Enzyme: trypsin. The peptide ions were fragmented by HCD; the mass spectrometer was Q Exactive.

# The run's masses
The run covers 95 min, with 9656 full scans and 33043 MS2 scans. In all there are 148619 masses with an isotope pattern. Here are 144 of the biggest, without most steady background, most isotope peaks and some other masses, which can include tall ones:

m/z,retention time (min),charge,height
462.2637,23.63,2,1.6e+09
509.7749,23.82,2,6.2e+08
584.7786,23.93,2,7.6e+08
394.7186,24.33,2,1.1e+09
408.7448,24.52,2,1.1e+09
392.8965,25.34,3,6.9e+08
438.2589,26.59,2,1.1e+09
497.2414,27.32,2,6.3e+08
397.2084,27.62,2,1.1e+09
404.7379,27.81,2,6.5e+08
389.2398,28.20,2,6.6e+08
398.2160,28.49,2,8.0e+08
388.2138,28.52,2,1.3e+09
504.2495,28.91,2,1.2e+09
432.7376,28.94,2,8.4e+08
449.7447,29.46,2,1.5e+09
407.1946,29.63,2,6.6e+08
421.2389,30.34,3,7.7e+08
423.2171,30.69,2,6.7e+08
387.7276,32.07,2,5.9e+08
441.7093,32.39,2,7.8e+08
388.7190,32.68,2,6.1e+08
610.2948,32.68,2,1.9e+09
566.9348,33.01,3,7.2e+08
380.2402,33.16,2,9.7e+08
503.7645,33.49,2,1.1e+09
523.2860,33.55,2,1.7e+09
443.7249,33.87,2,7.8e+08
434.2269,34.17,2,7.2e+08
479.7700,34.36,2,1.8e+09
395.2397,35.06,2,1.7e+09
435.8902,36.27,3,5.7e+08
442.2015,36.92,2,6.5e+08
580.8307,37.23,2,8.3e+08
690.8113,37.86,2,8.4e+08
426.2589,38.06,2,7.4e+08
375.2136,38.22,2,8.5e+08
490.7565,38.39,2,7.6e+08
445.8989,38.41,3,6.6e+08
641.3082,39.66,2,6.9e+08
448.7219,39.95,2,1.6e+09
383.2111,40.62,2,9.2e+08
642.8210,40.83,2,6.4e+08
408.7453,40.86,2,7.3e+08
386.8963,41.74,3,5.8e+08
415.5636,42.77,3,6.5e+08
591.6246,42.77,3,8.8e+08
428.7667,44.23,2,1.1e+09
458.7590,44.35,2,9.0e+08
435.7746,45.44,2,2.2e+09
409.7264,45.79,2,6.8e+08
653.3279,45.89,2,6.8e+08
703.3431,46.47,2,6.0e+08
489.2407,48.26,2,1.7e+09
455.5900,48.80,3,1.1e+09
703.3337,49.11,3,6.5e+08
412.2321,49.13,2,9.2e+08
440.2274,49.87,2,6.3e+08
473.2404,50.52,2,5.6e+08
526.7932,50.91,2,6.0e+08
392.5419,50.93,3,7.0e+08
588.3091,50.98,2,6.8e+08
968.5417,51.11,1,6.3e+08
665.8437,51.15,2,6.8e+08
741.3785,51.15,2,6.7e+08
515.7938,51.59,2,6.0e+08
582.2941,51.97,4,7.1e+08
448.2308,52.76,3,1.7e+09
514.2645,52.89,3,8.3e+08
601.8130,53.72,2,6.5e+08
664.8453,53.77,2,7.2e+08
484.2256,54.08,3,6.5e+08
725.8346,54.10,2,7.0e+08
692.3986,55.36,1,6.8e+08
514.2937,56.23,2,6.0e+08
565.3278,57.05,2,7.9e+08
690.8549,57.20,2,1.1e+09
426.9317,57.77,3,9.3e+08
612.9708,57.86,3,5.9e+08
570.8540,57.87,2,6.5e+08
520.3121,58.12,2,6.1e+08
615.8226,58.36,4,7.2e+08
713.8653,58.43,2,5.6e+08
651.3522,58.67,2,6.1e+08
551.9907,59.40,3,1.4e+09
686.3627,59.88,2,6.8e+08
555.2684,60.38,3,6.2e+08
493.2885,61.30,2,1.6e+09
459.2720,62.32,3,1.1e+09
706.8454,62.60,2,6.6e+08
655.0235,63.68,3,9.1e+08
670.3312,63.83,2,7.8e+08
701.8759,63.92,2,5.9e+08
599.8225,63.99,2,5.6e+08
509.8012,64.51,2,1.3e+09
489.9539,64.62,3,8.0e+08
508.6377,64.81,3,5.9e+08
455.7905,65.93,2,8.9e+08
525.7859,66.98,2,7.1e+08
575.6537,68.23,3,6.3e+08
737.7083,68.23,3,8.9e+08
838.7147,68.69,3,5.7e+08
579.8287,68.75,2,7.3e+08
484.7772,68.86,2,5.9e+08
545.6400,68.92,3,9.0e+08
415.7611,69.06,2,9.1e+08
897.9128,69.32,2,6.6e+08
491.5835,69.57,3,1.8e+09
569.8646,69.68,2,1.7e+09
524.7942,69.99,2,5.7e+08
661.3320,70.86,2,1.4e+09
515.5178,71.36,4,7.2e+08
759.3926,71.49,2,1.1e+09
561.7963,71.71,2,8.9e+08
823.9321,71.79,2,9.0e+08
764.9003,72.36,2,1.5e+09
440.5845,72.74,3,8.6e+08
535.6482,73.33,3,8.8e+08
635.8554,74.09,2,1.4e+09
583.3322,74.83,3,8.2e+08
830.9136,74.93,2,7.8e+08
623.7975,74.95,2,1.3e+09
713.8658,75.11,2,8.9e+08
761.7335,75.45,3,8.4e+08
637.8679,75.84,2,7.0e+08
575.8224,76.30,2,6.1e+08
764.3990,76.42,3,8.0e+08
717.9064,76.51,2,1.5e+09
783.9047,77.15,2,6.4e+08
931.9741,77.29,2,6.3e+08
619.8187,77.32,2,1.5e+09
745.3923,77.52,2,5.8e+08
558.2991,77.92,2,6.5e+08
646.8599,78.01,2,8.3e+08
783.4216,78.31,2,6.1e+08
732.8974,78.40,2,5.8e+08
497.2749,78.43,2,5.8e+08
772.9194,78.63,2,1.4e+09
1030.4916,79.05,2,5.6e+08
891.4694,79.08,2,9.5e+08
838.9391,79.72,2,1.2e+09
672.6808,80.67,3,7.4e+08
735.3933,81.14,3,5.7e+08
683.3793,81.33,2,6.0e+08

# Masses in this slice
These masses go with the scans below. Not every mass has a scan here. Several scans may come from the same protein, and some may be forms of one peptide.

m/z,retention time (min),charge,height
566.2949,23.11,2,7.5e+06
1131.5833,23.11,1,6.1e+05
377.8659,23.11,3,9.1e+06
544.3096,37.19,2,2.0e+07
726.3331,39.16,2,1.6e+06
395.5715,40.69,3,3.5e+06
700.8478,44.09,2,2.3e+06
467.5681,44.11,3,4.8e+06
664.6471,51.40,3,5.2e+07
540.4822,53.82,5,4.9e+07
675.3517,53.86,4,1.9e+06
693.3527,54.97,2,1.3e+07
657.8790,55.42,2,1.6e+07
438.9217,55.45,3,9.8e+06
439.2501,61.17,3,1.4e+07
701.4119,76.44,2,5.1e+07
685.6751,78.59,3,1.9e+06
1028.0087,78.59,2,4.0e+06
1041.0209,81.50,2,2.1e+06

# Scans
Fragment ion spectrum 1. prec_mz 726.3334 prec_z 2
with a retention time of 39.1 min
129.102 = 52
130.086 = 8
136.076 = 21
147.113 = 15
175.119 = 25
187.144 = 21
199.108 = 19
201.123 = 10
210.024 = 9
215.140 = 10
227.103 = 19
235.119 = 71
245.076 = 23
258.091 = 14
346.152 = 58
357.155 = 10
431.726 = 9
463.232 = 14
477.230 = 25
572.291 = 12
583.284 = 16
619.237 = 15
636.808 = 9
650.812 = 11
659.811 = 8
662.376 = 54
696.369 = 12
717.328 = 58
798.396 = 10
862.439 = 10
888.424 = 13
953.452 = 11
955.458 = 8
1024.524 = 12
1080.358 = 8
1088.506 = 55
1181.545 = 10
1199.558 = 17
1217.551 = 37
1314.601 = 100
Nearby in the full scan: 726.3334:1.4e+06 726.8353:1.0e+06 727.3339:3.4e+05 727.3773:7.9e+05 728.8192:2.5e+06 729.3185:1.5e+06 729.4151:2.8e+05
Identified fragments: 619.237 [y5], 888.424 [y7 +RL], 1088.506 [y9 +AE], 1217.551 [y10 +E], 1314.601 [y11 +P], 235.119 [b2 +HP], 659.811 [b11++], 245.076 [y2-H2O], 346.152 [b3-H2O], 650.812 [b11-H2O++], 717.328 [parent-H2O++], 199.108 [PE-CO internal], 227.103 [PE internal], 258.091 [PC[Carbamidomethyl] internal], 583.284 [PEAER internal], 696.369 [PEAERL internal]
Putative peptide: HPEAERLPC[Carbamidomethyl]VED (confidence 0.99)

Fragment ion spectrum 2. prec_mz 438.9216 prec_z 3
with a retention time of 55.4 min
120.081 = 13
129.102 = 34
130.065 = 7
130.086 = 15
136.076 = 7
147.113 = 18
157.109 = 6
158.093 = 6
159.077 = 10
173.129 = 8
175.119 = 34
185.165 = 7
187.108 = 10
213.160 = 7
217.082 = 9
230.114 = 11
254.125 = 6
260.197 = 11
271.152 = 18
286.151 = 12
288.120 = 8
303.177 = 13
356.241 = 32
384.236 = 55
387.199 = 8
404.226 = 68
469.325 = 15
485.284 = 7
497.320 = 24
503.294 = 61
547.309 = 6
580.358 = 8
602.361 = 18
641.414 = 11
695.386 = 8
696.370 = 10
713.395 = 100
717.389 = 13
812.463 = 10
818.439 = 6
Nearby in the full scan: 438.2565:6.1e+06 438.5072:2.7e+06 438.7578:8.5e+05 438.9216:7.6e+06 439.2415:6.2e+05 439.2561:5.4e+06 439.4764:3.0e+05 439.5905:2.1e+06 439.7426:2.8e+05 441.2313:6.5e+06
Identified fragments: 175.119 [y1 +R], 303.177 [y2 +Q], 404.226 [y3 +T], 503.294 [y4 +V], 602.361 [y5 +V], 717.389 [y6 +D], 818.439 [y7 +T], 271.152 [b2 +RN], 384.236 [b3 +L], 497.320 [b4 +L], 713.395 [b6 +TD], 812.463 [b7 +V], 157.109 [y1-H2O], 158.093 [y1-NH3], 286.151 [y2-NH3], 387.199 [y3-NH3], 485.284 [y4-H2O], 254.125 [b2-NH3], 580.358 [b5-H2O], 695.386 [b6-H2O], 696.370 [b6-NH3], 356.241 [a3], 469.325 [a4], 217.082 [TD internal], 230.114 [TQ internal]
Putative peptide: RNLLTDVVTQR (confidence 0.99)

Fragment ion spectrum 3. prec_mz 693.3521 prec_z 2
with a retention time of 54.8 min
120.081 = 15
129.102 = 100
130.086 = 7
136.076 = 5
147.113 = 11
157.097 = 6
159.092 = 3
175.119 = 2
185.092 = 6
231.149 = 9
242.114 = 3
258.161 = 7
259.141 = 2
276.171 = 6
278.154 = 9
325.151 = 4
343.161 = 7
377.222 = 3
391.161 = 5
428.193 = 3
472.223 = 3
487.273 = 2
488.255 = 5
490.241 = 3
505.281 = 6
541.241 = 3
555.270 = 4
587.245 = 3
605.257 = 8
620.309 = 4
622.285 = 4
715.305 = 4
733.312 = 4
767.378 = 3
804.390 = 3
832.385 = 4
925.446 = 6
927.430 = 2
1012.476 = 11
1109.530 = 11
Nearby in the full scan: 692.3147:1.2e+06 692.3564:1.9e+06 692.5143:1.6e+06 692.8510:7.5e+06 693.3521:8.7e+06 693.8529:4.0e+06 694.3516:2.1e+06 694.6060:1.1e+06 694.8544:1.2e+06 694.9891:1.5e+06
Identified fragments: 147.113 [y1 +K], 278.154 [y2 +M], 377.222 [y3 +V], 505.281 [y4 +Q], 620.309 [y5 +D], 767.378 [y6 +F], 925.446 [y8 +GT], 1012.476 [y9 +S], 1109.530 [y10 +P], 555.270 [y10++], 276.171 [b2 +KF], 129.102 [y1-H2O], 130.086 [y1-NH3], 487.273 [y4-H2O], 488.255 [y4-NH3], 258.161 [b2-H2O], 259.141 [b2-NH3], 242.114 [PSG internal], 343.161 [DQV internal], 391.161 [FDQ internal], 605.257 [PSGTFD internal], 120.081 [immonium F]
Putative peptide: KFPSGTFDQVMK picked at isotope +1 (confidence 0.99)

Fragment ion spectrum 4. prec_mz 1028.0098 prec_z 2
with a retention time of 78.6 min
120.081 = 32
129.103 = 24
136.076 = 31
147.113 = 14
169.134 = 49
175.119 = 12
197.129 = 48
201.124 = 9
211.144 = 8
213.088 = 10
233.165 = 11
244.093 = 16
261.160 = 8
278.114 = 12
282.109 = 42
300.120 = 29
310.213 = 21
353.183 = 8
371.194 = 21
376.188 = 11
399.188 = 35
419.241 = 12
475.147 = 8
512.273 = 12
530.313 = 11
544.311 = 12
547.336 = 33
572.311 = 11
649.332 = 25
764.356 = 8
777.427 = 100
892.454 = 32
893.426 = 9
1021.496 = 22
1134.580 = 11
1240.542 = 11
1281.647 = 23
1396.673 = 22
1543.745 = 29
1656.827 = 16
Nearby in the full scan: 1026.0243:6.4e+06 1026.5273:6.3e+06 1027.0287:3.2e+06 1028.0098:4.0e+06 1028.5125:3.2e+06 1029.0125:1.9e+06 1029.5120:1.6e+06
Identified fragments: 147.113 [y1 +K], 547.336 [y4 +PFR], 777.427 [y6 +TE], 892.454 [y7 +D], 1021.496 [y8 +E], 1134.580 [y9 +I], 1281.647 [y10 +F], 1396.673 [y11 +D], 1543.745 [y12 +F], 1656.827 [y13 +L], 300.120 [b3 +DSP], 399.188 [b4 +V], 512.273 [b5 +L], 129.103 [y1-H2O], 530.313 [y4-NH3], 282.109 [b3-H2O], 371.194 [a4], 169.134 [PV-CO internal], 197.129 [PV internal], 233.165 [LF-CO internal], 261.160 [LF internal], 310.213 [PVL internal], 376.188 [LFD internal], 572.311 [PVLFD internal], 120.081 [immonium F]
Putative peptide: DSPVLFDFIEDTEPFRK (confidence 0.99)

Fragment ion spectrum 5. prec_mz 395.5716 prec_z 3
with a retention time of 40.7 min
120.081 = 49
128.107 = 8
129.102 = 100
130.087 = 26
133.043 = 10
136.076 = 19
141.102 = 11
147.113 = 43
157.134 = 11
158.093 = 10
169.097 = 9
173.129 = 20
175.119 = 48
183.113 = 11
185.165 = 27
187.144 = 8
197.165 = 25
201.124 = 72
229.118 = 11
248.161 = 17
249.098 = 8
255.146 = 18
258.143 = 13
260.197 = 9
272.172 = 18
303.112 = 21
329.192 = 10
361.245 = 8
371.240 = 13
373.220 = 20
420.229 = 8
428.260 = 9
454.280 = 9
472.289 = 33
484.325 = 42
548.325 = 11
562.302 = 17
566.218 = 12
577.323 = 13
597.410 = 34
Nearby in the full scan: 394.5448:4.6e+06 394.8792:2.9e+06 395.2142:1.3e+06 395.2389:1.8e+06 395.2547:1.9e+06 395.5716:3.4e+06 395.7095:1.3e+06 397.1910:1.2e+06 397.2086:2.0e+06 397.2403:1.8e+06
Identified fragments: 175.119 [y1 +R], 272.172 [y2 +P], 373.220 [y3 +T], 472.289 [y4 +V], 158.093 [y1-NH3], 255.146 [y2-NH3], 454.280 [y4-H2O]
Putative peptide: VKDISAVVTPR (confidence 0.90)

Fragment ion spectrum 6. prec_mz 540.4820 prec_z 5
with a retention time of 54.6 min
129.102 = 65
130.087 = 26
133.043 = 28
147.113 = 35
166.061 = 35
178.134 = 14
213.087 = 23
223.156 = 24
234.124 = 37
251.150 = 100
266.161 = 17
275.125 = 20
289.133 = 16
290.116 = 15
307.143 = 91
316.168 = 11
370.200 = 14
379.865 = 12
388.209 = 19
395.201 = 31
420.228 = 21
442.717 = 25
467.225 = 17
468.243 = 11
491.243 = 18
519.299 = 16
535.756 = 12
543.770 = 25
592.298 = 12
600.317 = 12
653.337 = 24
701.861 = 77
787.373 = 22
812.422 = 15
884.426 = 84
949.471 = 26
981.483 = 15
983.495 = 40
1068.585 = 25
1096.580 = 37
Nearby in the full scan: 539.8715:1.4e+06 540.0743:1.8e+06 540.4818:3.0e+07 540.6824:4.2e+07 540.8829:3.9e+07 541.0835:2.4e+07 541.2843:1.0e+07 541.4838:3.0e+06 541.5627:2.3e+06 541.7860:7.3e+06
Identified fragments: 147.113 [y1 +K], 307.143 [y2 +C[Carbamidomethyl]], 420.228 [y3 +L], 519.299 [y4 +V], 653.337 [y11++], 701.861 [y12++ +P], 468.243 [y12+++], 251.150 [b2 +LH], 388.209 [b3 +H], 316.168 [b5++ +KD], 543.770 [b9++], 600.317 [b10++ +L], 129.102 [y1-H2O], 130.087 [y1-NH3], 289.133 [y2-H2O], 290.116 [y2-NH3], 370.200 [b3-H2O], 223.156 [a2], 213.087 [PD internal], 266.161 [HK internal], 275.125 [HH internal], 133.043 [immonium C(cam)]
Putative peptide: LHHKDDKPDLPPFARPEADVLC[Carbamidomethyl]K (confidence 0.99)

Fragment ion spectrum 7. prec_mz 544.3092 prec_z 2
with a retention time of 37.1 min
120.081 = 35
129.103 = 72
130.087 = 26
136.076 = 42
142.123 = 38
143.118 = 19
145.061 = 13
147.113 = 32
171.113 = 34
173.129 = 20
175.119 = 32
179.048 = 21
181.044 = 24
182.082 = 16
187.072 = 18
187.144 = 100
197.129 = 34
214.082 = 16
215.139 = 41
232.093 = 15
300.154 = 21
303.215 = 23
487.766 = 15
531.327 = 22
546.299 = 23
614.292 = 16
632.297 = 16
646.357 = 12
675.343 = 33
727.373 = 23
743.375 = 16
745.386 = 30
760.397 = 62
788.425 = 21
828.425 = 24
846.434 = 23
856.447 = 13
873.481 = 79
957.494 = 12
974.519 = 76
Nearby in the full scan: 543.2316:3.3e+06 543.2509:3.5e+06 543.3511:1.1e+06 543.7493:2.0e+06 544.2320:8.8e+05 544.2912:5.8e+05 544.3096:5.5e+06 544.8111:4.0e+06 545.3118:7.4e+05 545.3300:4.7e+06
Identified fragments: 147.113 [y1 +K], 531.327 [y4 +RLD], 646.357 [y5 +D], 760.397 [y6 +N], 873.481 [y7 +L], 487.766 [y8++ +T], 215.139 [b2 +IT], 129.103 [y1-H2O], 130.087 [y1-NH3], 743.375 [y6-NH3], 856.447 [y7-NH3], 957.494 [y8-NH3], 197.129 [b2-H2O], 187.144 [a2]
Putative peptide: ITLNDRLDK (confidence 0.99)

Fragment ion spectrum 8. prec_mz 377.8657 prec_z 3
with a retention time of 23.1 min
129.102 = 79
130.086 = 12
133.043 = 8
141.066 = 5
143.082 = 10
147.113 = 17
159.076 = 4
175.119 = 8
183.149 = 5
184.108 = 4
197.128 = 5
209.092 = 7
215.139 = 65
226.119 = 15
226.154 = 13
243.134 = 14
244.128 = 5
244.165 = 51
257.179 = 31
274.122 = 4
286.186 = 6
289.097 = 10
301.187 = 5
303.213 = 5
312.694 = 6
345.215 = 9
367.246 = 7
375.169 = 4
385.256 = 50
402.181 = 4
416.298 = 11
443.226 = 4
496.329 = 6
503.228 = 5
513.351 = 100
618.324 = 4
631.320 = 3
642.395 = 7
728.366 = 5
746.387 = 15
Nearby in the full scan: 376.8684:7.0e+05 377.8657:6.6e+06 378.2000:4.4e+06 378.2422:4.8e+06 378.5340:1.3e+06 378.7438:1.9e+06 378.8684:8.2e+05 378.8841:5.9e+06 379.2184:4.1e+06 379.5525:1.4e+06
Identified fragments: 147.113 [y1 +K], 244.165 [y2 +P], 345.215 [y3 +T], 618.324 [y5 +C[Carbamidomethyl]L], 746.387 [y7 +GA], 143.082 [b2 +AA], 443.226 [b5 +DKG], 129.102 [y1-H2O], 130.086 [y1-NH3], 226.154 [y2-H2O], 289.097 [GAC[Carbamidomethyl] internal], 375.169 [C[Carbamidomethyl]LT internal], 402.181 [GAC[Carbamidomethyl]L internal], 133.043 [immonium C(cam)]
Putative peptide: AADKGAC[Carbamidomethyl]LTPK (confidence 0.99)

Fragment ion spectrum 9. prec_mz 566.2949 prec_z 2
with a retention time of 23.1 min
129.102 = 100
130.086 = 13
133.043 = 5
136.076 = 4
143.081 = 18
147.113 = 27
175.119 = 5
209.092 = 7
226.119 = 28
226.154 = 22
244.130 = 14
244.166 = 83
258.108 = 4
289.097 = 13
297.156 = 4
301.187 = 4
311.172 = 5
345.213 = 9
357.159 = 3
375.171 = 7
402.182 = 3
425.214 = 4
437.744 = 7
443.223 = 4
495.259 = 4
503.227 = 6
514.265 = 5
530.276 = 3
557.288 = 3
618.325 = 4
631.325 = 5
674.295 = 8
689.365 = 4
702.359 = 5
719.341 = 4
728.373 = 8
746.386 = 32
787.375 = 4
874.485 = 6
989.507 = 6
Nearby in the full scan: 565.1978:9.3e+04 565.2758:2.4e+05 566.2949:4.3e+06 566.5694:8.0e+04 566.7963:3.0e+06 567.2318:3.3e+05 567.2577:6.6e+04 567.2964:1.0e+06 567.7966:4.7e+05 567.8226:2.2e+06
The same neutral mass as scan 8, at another charge and at about the same time. Recurring here: that scan's b2, b5, y1, y2, y3, y5 and y7.
Identified fragments: 147.113 [y1 +K], 244.166 [y2 +P], 345.213 [y3 +T], 618.325 [y5 +C[Carbamidomethyl]L], 689.365 [y6 +A], 746.386 [y7 +G], 874.485 [y8 +K], 437.744 [y8++], 989.507 [y9 +D], 495.259 [y9++], 143.081 [b2 +AA], 258.108 [b3 +D], 443.223 [b5 +KG], 514.265 [b6 +A], 674.295 [b7 +C[Carbamidomethyl]], 787.375 [b8 +L], 129.102 [y1-H2O], 130.086 [y1-NH3], 226.154 [y2-H2O], 728.373 [y7-H2O], 425.214 [b5-H2O], 557.288 [parent-H2O++], 244.130 [DK internal], 289.097 [GAC[Carbamidomethyl] internal], 357.159 [C[Carbamidomethyl]LT-H2O internal], 375.171 [C[Carbamidomethyl]LT internal], 402.182 [GAC[Carbamidomethyl]L internal], 133.043 [immonium C(cam)]
Putative peptide: AADKGAC[Carbamidomethyl]LTPK (confidence 0.99)

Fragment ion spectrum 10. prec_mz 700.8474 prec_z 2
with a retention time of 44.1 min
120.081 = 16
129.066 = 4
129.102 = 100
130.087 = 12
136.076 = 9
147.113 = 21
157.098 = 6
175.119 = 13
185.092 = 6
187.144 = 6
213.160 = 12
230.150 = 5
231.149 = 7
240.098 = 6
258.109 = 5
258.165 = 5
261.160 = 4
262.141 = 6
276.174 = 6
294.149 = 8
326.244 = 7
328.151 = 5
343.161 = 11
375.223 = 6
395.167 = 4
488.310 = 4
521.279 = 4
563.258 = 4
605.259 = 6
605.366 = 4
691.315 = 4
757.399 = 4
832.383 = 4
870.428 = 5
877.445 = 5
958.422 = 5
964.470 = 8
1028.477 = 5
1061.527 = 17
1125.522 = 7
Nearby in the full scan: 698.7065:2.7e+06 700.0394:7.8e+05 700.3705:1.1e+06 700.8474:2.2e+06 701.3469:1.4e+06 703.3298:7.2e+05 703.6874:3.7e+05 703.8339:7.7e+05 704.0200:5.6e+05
Identified fragments: 147.113 [y1 +K], 294.149 [y2 +M[Oxidation]], 521.279 [y4 +QV], 1028.477 [y9], 1125.522 [y10 +P], 563.258 [y10++], 276.174 [b2 +KF], 129.102 [y1-H2O], 130.087 [y1-NH3], 230.150 [y2-CH4SO], 877.445 [y8-CH4SO], 964.470 [y9-CH4SO], 1061.527 [y10-CH4SO], 258.165 [b2-H2O], 343.161 [DQV internal], 605.259 [PSGTFD internal], 120.081 [immonium F]
Putative peptide: KFPSGTFDQVM[Oxidation]K (confidence 0.90)

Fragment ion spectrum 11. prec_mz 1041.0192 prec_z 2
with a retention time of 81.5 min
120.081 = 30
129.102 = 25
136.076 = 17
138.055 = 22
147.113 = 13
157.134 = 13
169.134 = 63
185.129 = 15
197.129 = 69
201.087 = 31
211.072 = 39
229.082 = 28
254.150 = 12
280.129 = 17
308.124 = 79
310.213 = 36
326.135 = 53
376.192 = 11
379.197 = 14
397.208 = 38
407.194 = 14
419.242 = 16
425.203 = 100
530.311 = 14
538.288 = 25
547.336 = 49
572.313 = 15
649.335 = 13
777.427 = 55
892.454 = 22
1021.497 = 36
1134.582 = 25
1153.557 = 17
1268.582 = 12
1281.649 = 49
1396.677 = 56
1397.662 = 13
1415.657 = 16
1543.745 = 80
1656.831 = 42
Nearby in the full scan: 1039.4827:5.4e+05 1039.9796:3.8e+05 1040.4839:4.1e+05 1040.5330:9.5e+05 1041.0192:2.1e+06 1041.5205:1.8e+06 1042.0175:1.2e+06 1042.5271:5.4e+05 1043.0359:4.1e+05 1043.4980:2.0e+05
Relative to scan 4, this peptide measures about 26.02 Da heavier. Recurring here: scan 4's y6, y7, y8, y9, y10, y11, y12 and y13. Moved by the same mass: that scan's b3 to 326.135, b4 to 425.203, b5 to 538.288.
Identified fragments: 147.113 [y1 +K], 547.336 [y4 +PFR], 777.427 [y6 +TE], 892.454 [y7 +D], 1021.497 [y8 +E], 1134.582 [y9 +I], 1281.649 [y10 +F], 1396.677 [y11 +D], 1543.745 [y12 +F], 1656.831 [y13 +L], 229.082 [b2 +[Delta:H(2)C(2)]-DS], 326.135 [b3 +P], 425.203 [b4 +V], 538.288 [b5 +L], 129.102 [y1-H2O], 530.311 [y4-NH3], 211.072 [b2-H2O], 308.124 [b3-H2O], 407.194 [b4-H2O], 201.087 [a2], 397.208 [a4], 169.134 [PV-CO internal], 197.129 [PV internal], 310.213 [PVL internal], 572.313 [PVLFD internal], 120.081 [immonium F]
Putative peptide: [Delta:H(2)C(2)]-DSPVLFDFIEDTEPFRK (confidence 0.90)

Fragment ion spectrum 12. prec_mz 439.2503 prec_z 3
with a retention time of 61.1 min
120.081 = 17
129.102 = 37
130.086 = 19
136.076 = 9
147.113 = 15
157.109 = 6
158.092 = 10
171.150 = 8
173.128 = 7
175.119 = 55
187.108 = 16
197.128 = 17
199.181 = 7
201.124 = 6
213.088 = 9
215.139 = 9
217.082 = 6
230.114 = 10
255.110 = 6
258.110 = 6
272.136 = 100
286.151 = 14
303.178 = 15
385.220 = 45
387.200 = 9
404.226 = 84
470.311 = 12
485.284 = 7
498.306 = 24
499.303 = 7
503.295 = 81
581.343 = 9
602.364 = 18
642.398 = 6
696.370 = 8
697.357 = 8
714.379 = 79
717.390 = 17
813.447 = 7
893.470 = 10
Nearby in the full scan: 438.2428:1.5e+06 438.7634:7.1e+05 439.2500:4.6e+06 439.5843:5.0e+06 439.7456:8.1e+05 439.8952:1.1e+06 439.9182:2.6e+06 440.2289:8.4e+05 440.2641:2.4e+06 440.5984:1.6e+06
Compared with scan 2, the neutral mass is about 0.99 Da heavier. Shared peaks include scan 2's y1, y2, y3, y4, y5 and y6. Shifted by that mass: scan 2's b2 to 272.136, b3 to 385.220, b4 to 498.306, b6 to 714.379, b7 to 813.447.
Identified fragments: 175.119 [y1 +R], 303.178 [y2 +Q], 404.226 [y3 +T], 503.295 [y4 +V], 602.364 [y5 +V], 717.390 [y6 +D], 272.136 [b2 +RN[Deamidated]], 385.220 [b3 +L], 498.306 [b4 +L], 714.379 [b6 +TD], 813.447 [b7 +V], 157.109 [y1-H2O], 158.092 [y1-NH3], 286.151 [y2-NH3], 387.200 [y3-NH3], 485.284 [y4-H2O], 255.110 [b2-NH3], 581.343 [b5-H2O], 696.370 [b6-H2O], 697.357 [b6-NH3], 470.311 [a4], 173.128 [VT-CO internal], 197.128 [LT-H2O internal], 201.124 [VT internal], 215.139 [LT internal], 217.082 [TD internal], 230.114 [TQ internal]
Putative peptide: RN[Deamidated]LLTDVVTQR (confidence 0.90)

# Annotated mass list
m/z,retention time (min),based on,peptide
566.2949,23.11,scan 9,AADKGAC[Carbamidomethyl]LTPK
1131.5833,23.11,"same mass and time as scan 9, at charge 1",AADKGAC[Carbamidomethyl]LTPK
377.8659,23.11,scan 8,AADKGAC[Carbamidomethyl]LTPK
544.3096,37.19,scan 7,ITLNDRLDK
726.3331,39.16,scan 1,HPEAERLPC[Carbamidomethyl]VED
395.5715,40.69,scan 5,VKDISAVVTPR
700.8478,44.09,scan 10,KFPSGTFDQVM[Oxidation]K
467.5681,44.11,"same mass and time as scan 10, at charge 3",KFPSGTFDQVM[Oxidation]K
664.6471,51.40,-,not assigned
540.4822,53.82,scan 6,LHHKDDKPDLPPFARPEADVLC[Carbamidomethyl]K
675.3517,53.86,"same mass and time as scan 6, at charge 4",LHHKDDKPDLPPFARPEADVLC[Carbamidomethyl]K
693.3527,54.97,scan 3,KFPSGTFDQVMK picked at isotope +1
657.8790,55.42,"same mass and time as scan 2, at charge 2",RNLLTDVVTQR
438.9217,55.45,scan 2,RNLLTDVVTQR
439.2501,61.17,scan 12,RN[Deamidated]LLTDVVTQR
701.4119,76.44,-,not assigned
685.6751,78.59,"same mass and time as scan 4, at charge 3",DSPVLFDFIEDTEPFRK
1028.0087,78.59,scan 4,DSPVLFDFIEDTEPFRK
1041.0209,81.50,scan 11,[Delta:H(2)C(2)]-DSPVLFDFIEDTEPFRK